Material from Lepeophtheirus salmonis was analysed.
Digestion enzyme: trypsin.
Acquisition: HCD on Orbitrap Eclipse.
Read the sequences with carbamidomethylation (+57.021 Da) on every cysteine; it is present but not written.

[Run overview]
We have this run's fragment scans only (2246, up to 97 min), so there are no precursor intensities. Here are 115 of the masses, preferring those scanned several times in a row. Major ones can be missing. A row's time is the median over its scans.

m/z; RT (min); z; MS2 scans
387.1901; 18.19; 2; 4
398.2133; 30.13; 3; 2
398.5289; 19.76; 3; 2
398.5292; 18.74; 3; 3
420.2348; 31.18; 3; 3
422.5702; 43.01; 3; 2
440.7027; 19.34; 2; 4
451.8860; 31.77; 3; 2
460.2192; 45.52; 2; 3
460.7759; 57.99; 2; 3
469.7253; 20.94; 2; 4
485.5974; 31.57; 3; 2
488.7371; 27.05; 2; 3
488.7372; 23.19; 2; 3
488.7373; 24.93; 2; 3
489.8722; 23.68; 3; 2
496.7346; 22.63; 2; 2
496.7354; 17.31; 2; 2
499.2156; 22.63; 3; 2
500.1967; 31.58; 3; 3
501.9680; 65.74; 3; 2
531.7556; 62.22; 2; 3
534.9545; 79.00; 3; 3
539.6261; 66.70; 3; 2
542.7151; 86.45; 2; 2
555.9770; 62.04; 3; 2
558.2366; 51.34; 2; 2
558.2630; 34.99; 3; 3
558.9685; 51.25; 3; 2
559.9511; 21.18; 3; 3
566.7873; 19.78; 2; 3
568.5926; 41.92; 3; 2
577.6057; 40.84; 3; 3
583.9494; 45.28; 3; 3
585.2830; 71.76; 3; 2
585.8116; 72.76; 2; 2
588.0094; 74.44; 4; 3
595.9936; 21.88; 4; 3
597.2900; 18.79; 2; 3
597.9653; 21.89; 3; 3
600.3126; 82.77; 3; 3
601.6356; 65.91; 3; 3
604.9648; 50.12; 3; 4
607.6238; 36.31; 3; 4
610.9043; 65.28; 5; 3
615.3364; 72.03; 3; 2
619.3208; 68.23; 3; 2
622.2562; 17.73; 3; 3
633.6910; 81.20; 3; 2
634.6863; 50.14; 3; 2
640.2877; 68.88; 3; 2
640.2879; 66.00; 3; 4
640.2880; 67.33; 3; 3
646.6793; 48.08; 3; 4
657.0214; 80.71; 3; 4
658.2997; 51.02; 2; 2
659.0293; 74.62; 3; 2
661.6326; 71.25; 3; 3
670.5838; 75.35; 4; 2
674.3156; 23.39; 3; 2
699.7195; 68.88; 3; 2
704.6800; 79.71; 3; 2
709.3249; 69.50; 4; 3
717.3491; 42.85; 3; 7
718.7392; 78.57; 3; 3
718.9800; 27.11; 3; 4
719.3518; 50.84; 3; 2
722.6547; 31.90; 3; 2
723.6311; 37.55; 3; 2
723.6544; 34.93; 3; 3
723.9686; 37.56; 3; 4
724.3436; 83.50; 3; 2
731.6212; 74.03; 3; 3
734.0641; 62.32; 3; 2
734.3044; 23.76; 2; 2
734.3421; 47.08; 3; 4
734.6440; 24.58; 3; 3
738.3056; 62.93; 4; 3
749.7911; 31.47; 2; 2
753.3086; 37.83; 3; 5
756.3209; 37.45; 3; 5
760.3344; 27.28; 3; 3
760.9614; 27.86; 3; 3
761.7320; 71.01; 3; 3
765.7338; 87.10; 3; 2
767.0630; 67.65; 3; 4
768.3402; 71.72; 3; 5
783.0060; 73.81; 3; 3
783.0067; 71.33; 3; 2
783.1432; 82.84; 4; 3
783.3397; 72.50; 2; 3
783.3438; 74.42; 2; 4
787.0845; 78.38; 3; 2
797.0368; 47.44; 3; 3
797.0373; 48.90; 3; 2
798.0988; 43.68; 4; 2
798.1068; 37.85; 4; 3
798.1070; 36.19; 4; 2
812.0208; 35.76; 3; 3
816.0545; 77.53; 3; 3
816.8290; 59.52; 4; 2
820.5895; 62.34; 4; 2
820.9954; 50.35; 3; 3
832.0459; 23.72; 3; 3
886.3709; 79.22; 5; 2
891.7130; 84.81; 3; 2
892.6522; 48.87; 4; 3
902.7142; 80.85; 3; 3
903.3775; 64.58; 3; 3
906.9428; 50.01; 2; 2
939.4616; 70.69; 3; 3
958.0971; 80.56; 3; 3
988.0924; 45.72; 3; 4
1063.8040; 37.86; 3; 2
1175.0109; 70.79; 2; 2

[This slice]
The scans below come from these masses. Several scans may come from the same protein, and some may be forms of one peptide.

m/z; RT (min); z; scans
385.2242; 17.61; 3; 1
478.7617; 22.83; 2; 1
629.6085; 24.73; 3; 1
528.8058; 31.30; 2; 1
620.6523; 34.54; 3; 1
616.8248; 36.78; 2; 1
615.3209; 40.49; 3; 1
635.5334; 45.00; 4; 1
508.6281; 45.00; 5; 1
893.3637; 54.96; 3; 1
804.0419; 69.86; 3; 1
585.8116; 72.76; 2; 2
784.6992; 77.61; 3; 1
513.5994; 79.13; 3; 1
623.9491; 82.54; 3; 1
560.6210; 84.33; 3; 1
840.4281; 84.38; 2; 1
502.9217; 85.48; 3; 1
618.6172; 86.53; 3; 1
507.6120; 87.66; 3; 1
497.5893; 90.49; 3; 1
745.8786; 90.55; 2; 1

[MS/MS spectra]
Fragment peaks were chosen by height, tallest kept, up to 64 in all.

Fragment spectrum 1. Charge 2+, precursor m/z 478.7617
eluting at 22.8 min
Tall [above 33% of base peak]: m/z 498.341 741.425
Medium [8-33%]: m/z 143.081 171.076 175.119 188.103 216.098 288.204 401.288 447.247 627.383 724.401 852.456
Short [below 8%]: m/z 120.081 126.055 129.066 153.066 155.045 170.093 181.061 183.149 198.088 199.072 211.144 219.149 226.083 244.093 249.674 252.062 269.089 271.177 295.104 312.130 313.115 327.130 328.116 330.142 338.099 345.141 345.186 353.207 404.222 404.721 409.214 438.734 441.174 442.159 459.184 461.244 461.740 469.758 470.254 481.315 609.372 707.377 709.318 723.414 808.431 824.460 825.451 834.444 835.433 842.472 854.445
Peak identities: 175.12 is y1 +R | 288.20 is y2 +L | 401.29 is y3 +I | 498.34 is y4 +P | 249.67 is y4^2 | 627.38 is y5 +E | 741.43 is y6 +N | 842.47 is y7 +T | 216.10 is b2 +NT | 330.14 is b3 +N | 459.18 is b4 +E | 271.18 is y2-NH3 | 481.32 is y4-NH3 | 609.37 is y5-H2O | 723.41 is y6-H2O | 724.40 is y6-NH3 | 824.46 is y7-H2O | 825.45 is y7-NH3 | 198.09 is b2-H2O | 199.07 is b2-NH3 | 312.13 is b3-H2O | 313.12 is b3-NH3 | 441.17 is b4-H2O | 442.16 is b4-NH3 | 188.10 is a2 | 469.76 is precursor-H2O^2 | 470.25 is precursor-NH3^2 | 183.15 is int PI-CO | 211.14 is int PI | 226.08 is int NE-H2O | 244.09 is int NE | 327.13 is int TNE-H2O | 345.14 is int TNE
Candidates:
- NTNEPILR (prob. 99%)

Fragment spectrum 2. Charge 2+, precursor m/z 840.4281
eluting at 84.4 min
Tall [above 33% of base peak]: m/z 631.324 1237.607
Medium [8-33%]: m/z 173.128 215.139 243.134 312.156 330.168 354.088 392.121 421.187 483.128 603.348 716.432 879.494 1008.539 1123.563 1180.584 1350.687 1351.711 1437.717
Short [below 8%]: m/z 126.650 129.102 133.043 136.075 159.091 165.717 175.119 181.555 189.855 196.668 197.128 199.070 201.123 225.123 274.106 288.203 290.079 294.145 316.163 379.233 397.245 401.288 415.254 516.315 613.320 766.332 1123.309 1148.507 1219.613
Peak identities: 175.12 is y1 +R | 288.20 is y2 +I | 401.29 is y3 +I | 516.32 is y4 +D | 603.35 is y5 +S | 716.43 is y6 +L | 879.49 is y7 +Y | 1008.54 is y8 +E | 1123.56 is y9 +D | 1180.58 is y10 +G | 1237.61 is y11 +G | 1350.69 is y12 +L | 1437.72 is y13 +S | 243.13 is b2 +EL | 330.17 is b3 +S | 225.12 is b2-H2O | 312.16 is b3-H2O | 215.14 is a2 | 173.13 is int LS-CO | 201.12 is int LS | 136.08 is immonium Y
Candidates:
- ELSLGGDEYLSDIIR (prob. 99%)

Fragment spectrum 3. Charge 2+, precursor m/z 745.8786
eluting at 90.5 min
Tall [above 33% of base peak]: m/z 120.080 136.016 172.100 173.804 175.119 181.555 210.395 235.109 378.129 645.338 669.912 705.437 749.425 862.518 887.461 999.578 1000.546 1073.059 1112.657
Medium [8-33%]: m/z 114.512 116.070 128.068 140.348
Peak identities: 175.12 is y1 +R | 645.34 is y5 | 887.46 is y7 +LE | 1000.55 is y8 +L | 378.13 is b3 +DFD | 235.11 is a2 | 120.08 is immonium F
Candidates:
- DFDILLEPMEIR (prob. 90%)

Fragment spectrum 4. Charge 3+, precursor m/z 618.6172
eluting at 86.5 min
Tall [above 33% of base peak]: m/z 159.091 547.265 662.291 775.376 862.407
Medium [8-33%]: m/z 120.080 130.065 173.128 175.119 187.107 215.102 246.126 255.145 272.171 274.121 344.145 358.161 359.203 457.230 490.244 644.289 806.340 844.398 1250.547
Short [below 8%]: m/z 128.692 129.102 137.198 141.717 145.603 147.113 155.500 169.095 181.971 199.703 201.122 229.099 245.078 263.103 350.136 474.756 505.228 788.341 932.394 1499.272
Peak identities: 175.12 is y1 +R | 272.17 is y2 +P | 359.20 is y3 +S | 490.24 is y4 +M | 547.27 is y5 +G | 662.29 is y6 +D | 775.38 is y7 +L | 862.41 is y8 +S | 1250.55 is y11 +DSW | 215.10 is b2 +VD | 344.15 is b3 +E | 457.23 is b4 +L | 255.15 is y2-NH3 | 844.40 is y8-H2O | 788.34 is b7-H2O | 187.11 is a2 | 173.13 is int SL-CO | 201.12 is int SL | 245.08 is int DE | 263.10 is int FD | 274.12 is int SW | 350.14 is int FDS | 358.16 is int DEL | 505.23 is int DELF | 120.08 is immonium F | 159.09 is immonium W
Candidates:
- VDELFDSWSLDGMSPR (prob. 99%)

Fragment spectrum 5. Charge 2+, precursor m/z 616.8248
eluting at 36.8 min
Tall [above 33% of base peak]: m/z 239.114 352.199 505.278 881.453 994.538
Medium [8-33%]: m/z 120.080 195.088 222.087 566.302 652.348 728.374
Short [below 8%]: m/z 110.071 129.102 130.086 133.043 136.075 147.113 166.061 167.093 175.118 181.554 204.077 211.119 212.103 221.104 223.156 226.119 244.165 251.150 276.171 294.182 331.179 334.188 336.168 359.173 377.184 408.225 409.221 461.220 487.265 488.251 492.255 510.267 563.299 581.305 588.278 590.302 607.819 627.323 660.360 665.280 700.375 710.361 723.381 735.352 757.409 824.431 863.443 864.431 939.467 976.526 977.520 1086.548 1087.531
Peak identities: 147.11 is y1 +K | 294.18 is y2 +F | 408.23 is y3 +N | 505.28 is y4 +P | 652.35 is y5 +F | 723.38 is y6 +A | 824.43 is y7 +T | 881.45 is y8 +G | 994.54 is y9 +I | 566.30 is y10^2 +H | 239.11 is b2 +TH | 352.20 is b3 +I | 409.22 is b4 +G | 510.27 is b5 +T | 581.31 is b6 +A | 728.37 is b7 +F | 939.47 is b9 +PN | 1086.55 is b10 +F | 129.10 is y1-H2O | 130.09 is y1-NH3 | 276.17 is y2-H2O | 487.27 is y4-H2O | 488.25 is y4-NH3 | 863.44 is y8-H2O | 864.43 is y8-NH3 | 976.53 is y9-H2O | 221.10 is b2-H2O | 334.19 is b3-H2O | 492.26 is b5-H2O | 563.30 is b6-H2O | 710.36 is b7-H2O | 211.12 is a2 | 700.38 is a7 | 607.82 is precursor-H2O^2 | 212.10 is int PN | 223.16 is int HI-CO | 251.15 is int HI | 359.17 is int FPN | 377.18 is int GTAF | 110.07 is immonium H | 120.08 is immonium F | 977.52 is y9-H2O M+1
Candidates:
- THIGTAFPNFK (prob. 99%)

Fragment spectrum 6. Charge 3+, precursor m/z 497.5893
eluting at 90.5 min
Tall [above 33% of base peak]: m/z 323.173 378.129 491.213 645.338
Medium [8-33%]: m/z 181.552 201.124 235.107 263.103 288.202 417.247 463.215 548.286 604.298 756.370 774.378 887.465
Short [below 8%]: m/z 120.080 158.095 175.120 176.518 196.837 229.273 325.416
Same neutral mass as scan 3, in a different charge state and at about the same time. Recurring here: scan 3's b3, y1, y5 and y7.
Peak identities: 175.12 is y1 +R | 288.20 is y2 +I | 417.25 is y3 +E | 548.29 is y4 +M | 645.34 is y5 +P | 323.17 is y5^2 | 774.38 is y6 +E | 887.47 is y7 +L | 263.10 is b2 +DF | 378.13 is b3 +D | 491.21 is b4 +I | 604.30 is b5 +L | 158.10 is y1-NH3 | 756.37 is y6-H2O | 235.11 is a2 | 120.08 is immonium F
Candidates:
- DFDILLEPMEIR (prob. 99%)

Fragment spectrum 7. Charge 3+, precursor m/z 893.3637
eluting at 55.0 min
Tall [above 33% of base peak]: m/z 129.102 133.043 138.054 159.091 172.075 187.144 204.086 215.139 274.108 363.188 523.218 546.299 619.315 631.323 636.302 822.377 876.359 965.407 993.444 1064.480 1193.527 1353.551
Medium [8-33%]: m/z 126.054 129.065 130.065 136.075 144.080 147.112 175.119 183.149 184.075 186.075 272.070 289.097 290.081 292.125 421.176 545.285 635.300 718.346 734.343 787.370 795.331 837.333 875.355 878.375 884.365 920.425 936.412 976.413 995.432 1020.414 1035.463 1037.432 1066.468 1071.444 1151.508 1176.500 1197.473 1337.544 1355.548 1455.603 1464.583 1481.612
Peak identities: 147.11 is y1 +K | 363.19 is y3 +SE | 523.22 is y4 +C | 636.30 is y5 +L | 822.38 is y6 +W | 936.41 is y7 +N | 993.44 is y8 +G | 1064.48 is y9 +A | 1193.53 is y10 +E | 1353.55 is y11 +C | 1481.61 is y12 +Q | 215.14 is b2 +TI | 635.30 is b5 +YQE | 795.33 is b6 +C | 1037.43 is b8 +NQ | 1197.47 is b9 +C | 129.10 is y1-H2O | 976.41 is y8-NH3 | 1176.50 is y10-NH3 | 1464.58 is y12-NH3 | 876.36 is y14-H2O^2 | 1020.41 is b8-NH3 | 187.14 is a2 | 129.07 is int AG | 272.07 is int EC-H2O | 289.10 is int QC | 290.08 is int EC | 133.04 is immonium C(cam) | 136.08 is immonium Y | 159.09 is immonium W
Candidates:
- TIYQECNQCQCEAGNWLCSEK (prob. 99%)

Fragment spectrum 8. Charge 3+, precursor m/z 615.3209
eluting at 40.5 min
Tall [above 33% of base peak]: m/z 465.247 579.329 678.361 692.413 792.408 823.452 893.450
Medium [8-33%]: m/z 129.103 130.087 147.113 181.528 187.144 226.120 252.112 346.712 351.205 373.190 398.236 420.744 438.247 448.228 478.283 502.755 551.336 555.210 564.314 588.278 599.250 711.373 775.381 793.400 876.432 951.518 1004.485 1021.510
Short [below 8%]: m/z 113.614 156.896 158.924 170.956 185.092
Peak identities: 147.11 is y1 +K | 351.21 is y3 +GF | 465.25 is y4 +N | 564.31 is y5 +V | 678.36 is y6 +N | 792.41 is y7 +N | 893.45 is y8 +T | 1021.51 is y9 +Q | 579.33 is b5 | 692.41 is b6 +L | 346.71 is b6^2 | 823.45 is b7 +M | 951.52 is b8 +Q | 129.10 is y1-H2O | 130.09 is y1-NH3 | 775.38 is y7-NH3 | 876.43 is y8-NH3 | 1004.49 is y9-NH3 | 448.23 is b4-H2O | 187.14 is a2 | 551.34 is a5 | 252.11 is int NH | 373.19 is int LMQ | 478.28 is int NHIL
Candidates:
- LTNHILMQTNNVNGFK (prob. 99%)

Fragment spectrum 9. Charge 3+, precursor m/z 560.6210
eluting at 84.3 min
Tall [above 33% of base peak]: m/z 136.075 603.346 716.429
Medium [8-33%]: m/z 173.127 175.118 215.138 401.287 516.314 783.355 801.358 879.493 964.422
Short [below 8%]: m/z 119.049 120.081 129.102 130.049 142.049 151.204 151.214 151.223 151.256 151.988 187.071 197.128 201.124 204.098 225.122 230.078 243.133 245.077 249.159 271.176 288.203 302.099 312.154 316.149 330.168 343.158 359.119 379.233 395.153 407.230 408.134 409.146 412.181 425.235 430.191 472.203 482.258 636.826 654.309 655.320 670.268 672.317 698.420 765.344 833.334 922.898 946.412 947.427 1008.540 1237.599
The same neutral mass as scan 2, in a different charge state and at about the same time. Shared peaks include scan 2's y2, y3, y4, y5, y6, y7, y8 and y11.
Peak identities: 175.12 is y1 +R | 288.20 is y2 +I | 401.29 is y3 +I | 516.31 is y4 +D | 603.35 is y5 +S | 716.43 is y6 +L | 879.49 is y7 +Y | 1008.54 is y8 +E | 1237.60 is y11 +GGD | 243.13 is b2 +EL | 330.17 is b3 +S | 672.32 is b7 | 801.36 is b8 +E | 964.42 is b9 +Y | 271.18 is y2-NH3 | 698.42 is y6-H2O | 225.12 is b2-H2O | 312.15 is b3-H2O | 425.24 is b4-H2O | 482.26 is b5-H2O | 654.31 is b7-H2O | 783.36 is b8-H2O | 946.41 is b9-H2O | 215.14 is a2 | 173.13 is int LS-CO | 201.12 is int LS | 230.08 is int GGD | 245.08 is int DE | 302.10 is int GDE | 316.15 is int LSD | 343.16 is int LGGD | 359.12 is int GGDE | 136.08 is immonium Y
Candidates:
- ELSLGGDEYLSDIIR (prob. 99%)

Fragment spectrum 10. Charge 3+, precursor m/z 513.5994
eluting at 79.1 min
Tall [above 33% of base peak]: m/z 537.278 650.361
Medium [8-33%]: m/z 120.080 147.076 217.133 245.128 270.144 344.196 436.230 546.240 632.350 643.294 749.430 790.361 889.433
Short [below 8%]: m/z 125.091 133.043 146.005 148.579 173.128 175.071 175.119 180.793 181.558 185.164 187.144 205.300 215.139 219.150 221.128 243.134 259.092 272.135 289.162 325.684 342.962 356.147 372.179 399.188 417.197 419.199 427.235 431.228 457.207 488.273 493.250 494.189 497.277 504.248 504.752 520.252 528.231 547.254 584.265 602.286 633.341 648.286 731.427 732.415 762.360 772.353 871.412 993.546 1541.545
Peak identities: 175.12 is y1 +R | 289.16 is y2 +N | 436.23 is y3 +F | 537.28 is y4 +T | 650.36 is y5 +L | 325.68 is y5^2 | 749.43 is y6 +V | 993.55 is y8 +PF | 497.28 is y8^2 | 175.07 is b2 +SS | 417.20 is b4 +IE | 546.24 is b5 +E | 643.29 is b6 +P | 790.36 is b7 +F | 889.43 is b8 +V | 272.14 is y2-NH3 | 419.20 is y3-NH3 | 520.25 is y4-NH3 | 632.35 is y5-H2O | 633.34 is y5-NH3 | 488.27 is y8-H2O^2 | 270.14 is b3-H2O | 399.19 is b4-H2O | 528.23 is b5-H2O | 772.35 is b7-H2O | 871.41 is b8-H2O | 147.08 is a2 | 187.14 is int LT-CO | 215.14 is int LT | 217.13 is int PF-CO | 243.13 is int IE | 245.13 is int PF | 259.09 is int EE | 344.20 is int PFV | 356.15 is int EEP | 372.18 is int IEE | 120.08 is immonium F
Candidates:
- SSIEEPFVLTFNR (prob. 99%)

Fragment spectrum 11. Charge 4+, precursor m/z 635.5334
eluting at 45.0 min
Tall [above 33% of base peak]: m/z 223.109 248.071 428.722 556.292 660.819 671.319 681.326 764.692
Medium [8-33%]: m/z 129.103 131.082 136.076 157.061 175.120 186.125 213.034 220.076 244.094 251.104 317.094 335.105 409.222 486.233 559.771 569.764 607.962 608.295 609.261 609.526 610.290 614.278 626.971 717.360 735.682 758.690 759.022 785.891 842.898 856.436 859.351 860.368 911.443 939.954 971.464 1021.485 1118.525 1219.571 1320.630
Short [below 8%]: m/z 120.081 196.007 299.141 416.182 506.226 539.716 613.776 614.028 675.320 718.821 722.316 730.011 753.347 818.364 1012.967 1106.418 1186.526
Peak identities: 175.12 is y1 +R | 409.22 is y3 +SF | 556.29 is y4 +F | 671.32 is y5 +D | 856.44 is y7 +GK | 428.72 is y7^2 | 971.46 is y8 +D | 486.23 is y8^2 | 1118.53 is y9 +F | 559.77 is y9^2 | 1219.57 is y10 +T | 610.29 is y10^2 | 1320.63 is y11 +T | 660.82 is y11^2 | 717.36 is y12^2 +I | 785.89 is y13^2 +H | 911.44 is y15^2 +HN | 607.96 is y15^3 | 939.95 is y16^2 +G | 626.97 is y16^3 | 1021.49 is y17^2 +Y | 681.33 is y17^3 | 735.68 is y18^3 +Y | 764.69 is y19^3 +S | 613.78 is y20^4 +C | 248.07 is b2 +SC | 335.11 is b3 +S | 1106.42 is b9 | 1012.97 is y17-NH3^2 | 317.09 is b3-H2O | 220.08 is a2 | 186.13 is int GK | 223.11 is int SY-CO | 251.10 is int SY | 416.18 is int DGKD | 120.08 is immonium F | 136.08 is immonium Y | 608.30 is y15^3 M+1 | 614.03 is y20^4 M+1 | 614.28 is y20^4 M+2
Candidates:
- SCSYYGHNHITTFDGKDFSFR (prob. 99%)

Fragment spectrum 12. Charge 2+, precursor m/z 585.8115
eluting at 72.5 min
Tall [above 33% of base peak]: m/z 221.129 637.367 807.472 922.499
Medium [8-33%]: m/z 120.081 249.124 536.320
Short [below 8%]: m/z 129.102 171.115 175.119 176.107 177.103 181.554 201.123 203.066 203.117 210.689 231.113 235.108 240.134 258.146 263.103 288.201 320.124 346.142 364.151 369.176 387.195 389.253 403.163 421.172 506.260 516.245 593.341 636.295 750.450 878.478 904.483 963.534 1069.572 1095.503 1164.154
Peak identities: 175.12 is y1 +R | 288.20 is y2 +L | 389.25 is y3 +T | 536.32 is y4 +F | 637.37 is y5 +T | 750.45 is y6 +I | 807.47 is y7 +G | 922.50 is y8 +D | 1069.57 is y9 +F | 249.12 is b2 +TF | 364.15 is b3 +D | 421.17 is b4 +G | 904.48 is y8-H2O | 231.11 is b2-H2O | 346.14 is b3-H2O | 403.16 is b4-H2O | 516.25 is b5-H2O | 221.13 is a2 | 235.11 is int FD-CO | 263.10 is int FD | 320.12 is int FDG | 120.08 is immonium F
Candidates:
- TFDGITFTLR (prob. 99%)

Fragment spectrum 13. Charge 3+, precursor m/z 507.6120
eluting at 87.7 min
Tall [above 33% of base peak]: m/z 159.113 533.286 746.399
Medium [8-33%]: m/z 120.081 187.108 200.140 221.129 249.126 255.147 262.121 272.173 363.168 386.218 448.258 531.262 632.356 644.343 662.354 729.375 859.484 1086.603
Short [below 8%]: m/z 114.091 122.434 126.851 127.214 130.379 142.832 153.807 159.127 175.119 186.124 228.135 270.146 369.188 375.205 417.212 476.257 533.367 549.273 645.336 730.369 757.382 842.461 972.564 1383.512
Peak identities: 175.12 is y1 +R | 272.17 is y2 +P | 386.22 is y3 +N | 533.29 is y4 +F | 632.36 is y5 +V | 746.40 is y6 +N | 859.48 is y7 +L | 972.56 is y8 +I | 1086.60 is y9 +N | 187.11 is b2 +SV | 549.27 is b5 +TFN | 662.35 is b6 +I | 255.15 is y2-NH3 | 369.19 is y3-NH3 | 729.38 is y6-NH3 | 842.46 is y7-NH3 | 270.15 is b3-H2O | 417.21 is b4-H2O | 531.26 is b5-H2O | 644.34 is b6-H2O | 645.34 is b6-NH3 | 159.11 is a2 | 200.14 is int NI-CO | 221.13 is int TF-CO | 228.14 is int NI | 249.13 is int TF | 262.12 is int FN | 363.17 is int TFN | 375.21 is int FNI | 120.08 is immonium F
Candidates:
- SVTFNILNVFNPR (prob. 99%)

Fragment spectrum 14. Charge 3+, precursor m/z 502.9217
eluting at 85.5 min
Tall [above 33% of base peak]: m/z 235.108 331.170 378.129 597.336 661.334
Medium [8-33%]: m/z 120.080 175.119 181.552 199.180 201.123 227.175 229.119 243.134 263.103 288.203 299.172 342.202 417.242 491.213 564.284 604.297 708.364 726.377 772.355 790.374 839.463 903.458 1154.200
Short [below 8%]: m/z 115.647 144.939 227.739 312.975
Against scan 6, the neutral mass is about 16.00 Da heavier. The peaks in common include that scan's b2, b3, b4, b5, y1, y2 and y3. Moved by the same mass, divided by the ion's charge: scan 6's y4 to 564.28, y5 to 661.33, y5^2 to 331.17, y6 to 790.37, y7 to 903.46.
Peak identities: 175.12 is y1 +R | 288.20 is y2 +I | 417.24 is y3 +E | 564.28 is y4 +M[Oxidation] | 661.33 is y5 +P | 331.17 is y5^2 | 790.37 is y6 +E | 903.46 is y7 +L | 263.10 is b2 +DF | 378.13 is b3 +D | 491.21 is b4 +I | 604.30 is b5 +L | 597.34 is y5-CH4SO | 299.17 is y5-CH4SO^2 | 726.38 is y6-CH4SO | 839.46 is y7-CH4SO | 235.11 is a2 | 199.18 is int IL-CO | 201.12 is int DI-CO | 227.18 is int IL | 229.12 is int DI | 243.13 is int LE | 342.20 is int DIL | 120.08 is immonium F
Candidates:
- DFDILLEPM[Oxidation]EIR (prob. 99%)

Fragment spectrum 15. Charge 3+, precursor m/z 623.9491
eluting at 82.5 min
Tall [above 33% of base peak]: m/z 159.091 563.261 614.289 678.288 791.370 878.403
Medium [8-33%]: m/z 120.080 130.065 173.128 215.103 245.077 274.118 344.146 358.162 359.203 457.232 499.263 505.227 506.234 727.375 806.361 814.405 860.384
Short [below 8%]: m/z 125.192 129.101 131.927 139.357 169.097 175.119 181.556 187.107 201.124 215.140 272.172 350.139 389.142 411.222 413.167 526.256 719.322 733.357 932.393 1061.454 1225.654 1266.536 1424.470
Relative to scan 4, the neutral mass is about 16.00 Da heavier. The peaks in common include that scan's b2, b3, b4, y1, y2 and y3. Moved by the same mass: scan 4's y4 to 506.23, y5 to 563.26, y6 to 678.29, y7 to 791.37, y8 to 878.40.
Peak identities: 175.12 is y1 +R | 272.17 is y2 +P | 359.20 is y3 +S | 506.23 is y4 +M[Oxidation] | 563.26 is y5 +G | 678.29 is y6 +D | 791.37 is y7 +L | 878.40 is y8 +S | 1266.54 is y11 +DSW | 215.10 is b2 +VD | 344.15 is b3 +E | 457.23 is b4 +L | 719.32 is b6 +FD | 806.36 is b7 +S | 499.26 is y5-CH4SO | 614.29 is y6-CH4SO | 727.38 is y7-CH4SO | 814.41 is y8-CH4SO | 860.38 is y8-H2O | 1061.45 is b9-H2O | 187.11 is a2 | 173.13 is int SL-CO | 201.12 is int SL | 245.08 is int DE | 274.12 is int SW | 358.16 is int DEL | 505.23 is int DELF | 120.08 is immonium F | 159.09 is immonium W
Candidates:
- VDELFDSWSLDGM[Oxidation]SPR (prob. 99%)

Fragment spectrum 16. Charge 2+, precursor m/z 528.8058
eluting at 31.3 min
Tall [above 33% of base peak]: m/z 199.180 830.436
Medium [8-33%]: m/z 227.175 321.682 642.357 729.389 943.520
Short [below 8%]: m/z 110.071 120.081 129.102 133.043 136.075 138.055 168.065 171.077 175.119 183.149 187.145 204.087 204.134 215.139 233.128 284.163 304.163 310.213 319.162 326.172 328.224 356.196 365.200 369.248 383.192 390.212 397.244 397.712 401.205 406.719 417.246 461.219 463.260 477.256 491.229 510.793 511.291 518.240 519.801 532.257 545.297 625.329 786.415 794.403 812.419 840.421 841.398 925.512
Peak identities: 175.12 is y1 +R | 304.16 is y2 +E | 417.25 is y3 +L | 642.36 is y5 +PQ | 321.68 is y5^2 | 729.39 is y6 +S | 365.20 is y6^2 | 830.44 is y7 +T | 943.52 is y8 +L | 227.18 is b2 +IL | 328.22 is b3 +T | 625.33 is y5-NH3 | 356.20 is y6-H2O^2 | 812.42 is y7-H2O | 406.72 is y7-H2O^2 | 925.51 is y8-H2O | 463.26 is y8-H2O^2 | 310.21 is b3-H2O | 397.24 is b4-H2O | 199.18 is a2 | 519.80 is precursor-H2O^2 | 187.15 is int LT-CO | 215.14 is int LT
Candidates:
- ILTSPQLER (prob. 99%)

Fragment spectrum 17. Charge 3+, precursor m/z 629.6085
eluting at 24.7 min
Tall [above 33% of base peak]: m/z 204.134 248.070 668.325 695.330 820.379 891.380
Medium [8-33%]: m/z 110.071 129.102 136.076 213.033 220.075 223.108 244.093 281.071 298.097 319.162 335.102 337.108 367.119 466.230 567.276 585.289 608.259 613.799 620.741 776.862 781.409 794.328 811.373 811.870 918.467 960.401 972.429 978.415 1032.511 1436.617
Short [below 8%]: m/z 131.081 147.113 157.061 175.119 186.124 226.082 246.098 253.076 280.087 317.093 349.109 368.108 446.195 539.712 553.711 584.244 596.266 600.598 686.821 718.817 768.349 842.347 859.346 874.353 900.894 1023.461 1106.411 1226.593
Relative to scan 11, this peptide measures about 652.30 Da lighter. The peaks in common include scan 11's b2, b3 and b9. Shifted by that mass: that scan's y7 to 204.13 (y2 here), y8 to 319.16 (y3 here), y9 to 466.23 (y4 here), y10 to 567.28 (y5 here), y11 to 668.33 (y6 here).
Peak identities: 147.11 is y1 +K | 204.13 is y2 +G | 319.16 is y3 +D | 466.23 is y4 +F | 567.28 is y5 +T | 668.33 is y6 +T | 781.41 is y7 +I | 918.47 is y8 +H | 1032.51 is y9 +N | 585.29 is y10^2 +H | 1226.59 is y11 +G | 613.80 is y11^2 | 695.33 is y12^2 +Y | 776.86 is y13^2 +Y | 820.38 is y14^2 +S | 600.60 is y15^3 +C | 248.07 is b2 +SC | 335.10 is b3 +S | 1106.41 is b9 | 553.71 is b9^2 | 842.35 is b14^2 | 129.10 is y1-H2O | 186.12 is y2-H2O | 686.82 is y12-NH3^2 | 768.35 is y13-NH3^2 | 811.37 is y14-H2O^2 | 811.87 is y14-NH3^2 | 317.09 is b3-H2O | 220.08 is a2 | 110.07 is immonium H | 136.08 is immonium Y
Candidates:
- SCSYYGHNHITTFDGK (prob. 99%)

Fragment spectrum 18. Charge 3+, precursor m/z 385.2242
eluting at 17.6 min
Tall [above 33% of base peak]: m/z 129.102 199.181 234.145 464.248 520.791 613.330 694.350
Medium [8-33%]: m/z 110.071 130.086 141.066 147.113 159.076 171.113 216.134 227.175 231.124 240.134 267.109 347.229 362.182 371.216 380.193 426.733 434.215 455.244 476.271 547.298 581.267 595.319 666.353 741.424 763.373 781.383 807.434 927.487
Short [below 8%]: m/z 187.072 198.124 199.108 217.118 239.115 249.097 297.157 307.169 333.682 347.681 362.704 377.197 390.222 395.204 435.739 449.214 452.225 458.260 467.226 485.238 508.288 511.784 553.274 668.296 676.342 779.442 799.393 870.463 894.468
Peak identities: 147.11 is y1 +K | 234.15 is y2 +S | 347.23 is y3 +I | 476.27 is y4 +E | 613.33 is y5 +H | 307.17 is y5^2 | 741.42 is y6 +K | 371.22 is y6^2 | 870.46 is y7 +E | 435.74 is y7^2 | 927.49 is y8 +G | 464.25 is y8^2 | 520.79 is y9^2 +L | 227.18 is b2 +LL | 807.43 is b7 | 129.10 is y1-H2O | 130.09 is y1-NH3 | 216.13 is y2-H2O | 217.12 is y2-NH3 | 458.26 is y4-H2O | 595.32 is y5-H2O | 362.70 is y6-NH3^2 | 426.73 is y7-H2O^2 | 455.24 is y8-H2O^2 | 511.78 is y9-H2O^2 | 199.18 is a2 | 779.44 is a7 | 159.08 is int GE-CO | 171.11 is int LG | 187.07 is int GE | 239.12 is int HE-CO | 249.10 is int HE-H2O | 267.11 is int HE | 362.18 is int HEI-H2O | 380.19 is int HEI | 395.20 is int EKH | 452.23 is int GEKH | 467.23 is int HEIS | 508.29 is int KHEI | 110.07 is immonium H
Candidates:
- LLGEKHEISK (prob. 99%)

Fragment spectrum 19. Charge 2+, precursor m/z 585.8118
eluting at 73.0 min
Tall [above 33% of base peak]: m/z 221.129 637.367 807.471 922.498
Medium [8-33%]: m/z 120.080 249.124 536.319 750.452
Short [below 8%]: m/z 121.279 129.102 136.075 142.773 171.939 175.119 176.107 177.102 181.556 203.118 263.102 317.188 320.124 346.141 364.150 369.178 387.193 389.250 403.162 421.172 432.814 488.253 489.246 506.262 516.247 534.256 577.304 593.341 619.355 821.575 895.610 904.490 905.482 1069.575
Same precursor as scan 12. Recurring here: scan 12's y1, y3, y4, y5, y6, y7, y8 and y9.
Peak identities: 175.12 is y1 +R | 389.25 is y3 +TL | 536.32 is y4 +F | 637.37 is y5 +T | 750.45 is y6 +I | 807.47 is y7 +G | 922.50 is y8 +D | 1069.58 is y9 +F | 249.12 is b2 +TF | 364.15 is b3 +D | 421.17 is b4 +G | 534.26 is b5 +I | 619.36 is y5-H2O | 904.49 is y8-H2O | 346.14 is b3-H2O | 403.16 is b4-H2O | 516.25 is b5-H2O | 221.13 is a2 | 506.26 is a5 | 263.10 is int FD | 320.12 is int FDG | 120.08 is immonium F
Candidates:
- TFDGITFTLR (prob. 99%)

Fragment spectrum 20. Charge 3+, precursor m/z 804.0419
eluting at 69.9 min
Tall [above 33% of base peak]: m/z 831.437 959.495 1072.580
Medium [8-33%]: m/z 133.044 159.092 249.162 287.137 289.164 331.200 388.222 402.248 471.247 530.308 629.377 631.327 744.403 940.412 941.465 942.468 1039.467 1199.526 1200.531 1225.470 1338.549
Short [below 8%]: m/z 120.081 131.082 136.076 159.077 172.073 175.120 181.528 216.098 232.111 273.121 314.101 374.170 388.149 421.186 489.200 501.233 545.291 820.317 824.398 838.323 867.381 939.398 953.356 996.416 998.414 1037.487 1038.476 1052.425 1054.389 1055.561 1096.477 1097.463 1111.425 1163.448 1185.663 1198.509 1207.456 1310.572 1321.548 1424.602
Peak identities: 175.12 is y1 +R | 289.16 is y2 +N | 402.25 is y3 +L | 530.31 is y4 +Q | 629.38 is y5 +V | 744.40 is y6 +D | 831.44 is y7 +S | 959.50 is y8 +Q | 1072.58 is y9 +L | 1185.66 is y10 +L | 159.08 is b2 +SA | 287.14 is b3 +Q | 374.17 is b4 +S | 489.20 is b5 +D | 838.32 is b8 +SDF | 953.36 is b9 +D | 1111.43 is b11 +TG | 1225.47 is b12 +N | 1338.55 is b13 +L | 942.47 is y8-NH3 | 471.25 is y8-H2O^2 | 1055.56 is y9-NH3 | 820.32 is b8-H2O | 1207.46 is b12-H2O | 131.08 is a2 | 172.07 is int GN | 216.10 is int QS | 273.12 is int TGN | 388.15 is int DTGN | 120.08 is immonium F
Candidates:
- SAQSDSDFDTGNLLQSDVQLNR (prob. 99%)

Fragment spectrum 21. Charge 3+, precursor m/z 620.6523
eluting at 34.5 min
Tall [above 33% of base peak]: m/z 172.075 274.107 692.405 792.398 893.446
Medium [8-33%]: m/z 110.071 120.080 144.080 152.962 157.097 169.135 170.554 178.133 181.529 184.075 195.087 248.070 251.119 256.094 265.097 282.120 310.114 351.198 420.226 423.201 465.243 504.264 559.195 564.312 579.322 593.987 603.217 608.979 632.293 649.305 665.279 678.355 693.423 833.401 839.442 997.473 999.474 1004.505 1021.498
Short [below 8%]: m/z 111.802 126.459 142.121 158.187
Compared with scan 8, the neutral mass is about 15.99 Da heavier. Recurring here: that scan's b6, y3, y4, y5, y6, y7, y8 and y9. Moved by the same mass: scan 8's b7 to 839.44.
Peak identities: 351.20 is y3 +GFK | 465.24 is y4 +N | 564.31 is y5 +V | 678.36 is y6 +N | 792.40 is y7 +N | 893.45 is y8 +T | 1021.50 is y9 +Q | 579.32 is b5 | 692.41 is b6 +L | 839.44 is b7 +M[Oxidation] | 420.23 is b7^2 | 110.07 is immonium H | 120.08 is immonium F
Candidates:
- LTNHILM[Oxidation]QTNNVNGFK (prob. 99%)

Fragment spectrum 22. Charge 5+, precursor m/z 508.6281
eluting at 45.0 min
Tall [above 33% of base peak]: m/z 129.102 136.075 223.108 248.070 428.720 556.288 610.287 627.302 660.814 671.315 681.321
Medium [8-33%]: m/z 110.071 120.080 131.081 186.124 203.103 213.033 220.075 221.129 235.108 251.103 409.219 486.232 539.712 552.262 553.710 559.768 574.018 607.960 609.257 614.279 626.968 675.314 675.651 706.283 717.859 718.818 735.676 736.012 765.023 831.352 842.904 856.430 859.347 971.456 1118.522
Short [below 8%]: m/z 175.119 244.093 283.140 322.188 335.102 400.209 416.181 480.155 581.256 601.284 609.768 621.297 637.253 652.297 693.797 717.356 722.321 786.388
The same neutral mass as scan 11, in a different charge state and at about the same time. The peaks in common include scan 11's y9^2, y10^2, y11^2, y12^2, y15^3, y16^3, y17^3 and y18^3.
Peak identities: 175.12 is y1 +R | 322.19 is y2 +F | 409.22 is y3 +S | 556.29 is y4 +F | 671.32 is y5 +D | 400.21 is y6^2 +K | 856.43 is y7 +G | 428.72 is y7^2 | 971.46 is y8 +D | 486.23 is y8^2 | 1118.52 is y9 +F | 559.77 is y9^2 | 610.29 is y10^2 +T | 660.81 is y11^2 +T | 717.36 is y12^2 +I | 842.90 is y14^2 +NH | 607.96 is y15^3 +H | 626.97 is y16^3 +G | 681.32 is y17^3 +Y | 735.68 is y18^3 +Y | 248.07 is b2 +SC | 335.10 is b3 +S | 553.71 is b9^2 | 601.28 is y10-H2O^2 | 652.30 is y11-NH3^2 | 480.16 is b4-H2O | 220.08 is a2 | 186.12 is int GK | 203.10 is int TT | 223.11 is int SY-CO | 235.11 is int FS | 251.10 is int SY | 110.07 is immonium H | 120.08 is immonium F | 136.08 is immonium Y | 627.30 is y16^3 M+1 | 717.86 is y12^2 M+1 | 736.01 is y18^3 M+1
Candidates:
- SCSYYGHNHITTFDGKDFSFR (prob. 99%)

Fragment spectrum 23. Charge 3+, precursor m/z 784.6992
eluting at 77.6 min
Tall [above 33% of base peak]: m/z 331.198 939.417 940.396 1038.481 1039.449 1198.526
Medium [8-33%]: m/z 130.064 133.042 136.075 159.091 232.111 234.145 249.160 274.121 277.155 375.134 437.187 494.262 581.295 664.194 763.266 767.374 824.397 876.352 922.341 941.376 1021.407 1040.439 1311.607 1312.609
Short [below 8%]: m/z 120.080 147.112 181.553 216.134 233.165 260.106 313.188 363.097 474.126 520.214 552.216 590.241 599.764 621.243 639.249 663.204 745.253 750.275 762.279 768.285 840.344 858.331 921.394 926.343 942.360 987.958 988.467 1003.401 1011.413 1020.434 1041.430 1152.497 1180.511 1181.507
Peak identities: none made
Candidates: unassigned
A peptide near this m/z would explain some peaks: YICDSEGNVICVDGWSYPSK/3 at m/z 783.68, with 147.11 is y1 | 234.15 is y2 | 277.16 is b2 | 331.20 is y3 | 437.19 is b3 | 494.26 is y4 | 552.22 is b4 | 581.30 is y5 | 639.25 is b5 | 767.37 is y6 | 768.29 is b6 | 824.40 is y7 | 939.42 is y8 | 1198.53 is y10 | 1311.61 is y11

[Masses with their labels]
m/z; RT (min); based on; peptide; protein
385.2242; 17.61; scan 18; LLGEKHEISK; hypothetical protein (A0A817FCE1)
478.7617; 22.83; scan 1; NTNEPILR; hypothetical protein (A0A817FCE1)
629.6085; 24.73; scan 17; SCSYYGHNHITTFDGK; hypothetical protein (A0A817FCE1)
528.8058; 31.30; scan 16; ILTSPQLER; a variant or close relative of hypothetical protein (A0A817FCE1)
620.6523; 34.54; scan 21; LTNHILM[Oxidation]QTNNVNGFK; hypothetical protein (A0A817FCE1)
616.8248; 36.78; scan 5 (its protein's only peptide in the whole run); THIGTAFPNFK; EndoU domain-containing protein (A0A0K2V860) (rests on one peptide)
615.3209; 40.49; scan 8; LTNHILMQTNNVNGFK; hypothetical protein (A0A817FCE1)
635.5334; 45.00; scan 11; SCSYYGHNHITTFDGKDFSFR; hypothetical protein (A0A817FCE1)
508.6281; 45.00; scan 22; SCSYYGHNHITTFDGKDFSFR; hypothetical protein (A0A817FCE1)
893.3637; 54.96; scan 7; TIYQECNQCQCEAGNWLCSEK; hypothetical protein (A0A817FCE1)
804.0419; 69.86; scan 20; SAQSDSDFDTGNLLQSDVQLNR; hypothetical protein (A0A817FCE1)
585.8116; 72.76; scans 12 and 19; TFDGITFTLR; hypothetical protein (A0A817FCE1)
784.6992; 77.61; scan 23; unlabelled; -
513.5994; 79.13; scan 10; SSIEEPFVLTFNR; hypothetical protein (A0A817FCE1)
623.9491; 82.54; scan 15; VDELFDSWSLDGM[Oxidation]SPR; a variant or close relative of hypothetical protein (A0A817FCE1)
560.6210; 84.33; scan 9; ELSLGGDEYLSDIIR; Alpha-mannosidase (A0A0K2U4U2)
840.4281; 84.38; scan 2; ELSLGGDEYLSDIIR; Alpha-mannosidase (A0A0K2U4U2)
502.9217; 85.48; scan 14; DFDILLEPM[Oxidation]EIR; Alpha-mannosidase (A0A0K2U4U2)
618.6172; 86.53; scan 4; VDELFDSWSLDGMSPR; a variant or close relative of hypothetical protein (A0A817FCE1)
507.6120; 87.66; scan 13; SVTFNILNVFNPR; Alpha-mannosidase (A0A0K2U4U2)
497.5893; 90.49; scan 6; DFDILLEPMEIR; Alpha-mannosidase (A0A0K2U4U2)
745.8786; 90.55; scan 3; DFDILLEPMEIR; Alpha-mannosidase (A0A0K2U4U2)

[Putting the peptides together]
- Scans 1, 4, 7, 8, 10, 11, 12, 15, 16, 17, 18, 19, 20, 21 and 22: 11 peptides of hypothetical protein (LSAA_262, A0A817FCE1) or of its close relatives.
- Scans 2, 3, 6, 9, 13 and 14: 3 peptides of Alpha-mannosidase (A0A0K2U4U2). These scans cover residues 875-887 and 896-922 of its 927 residues.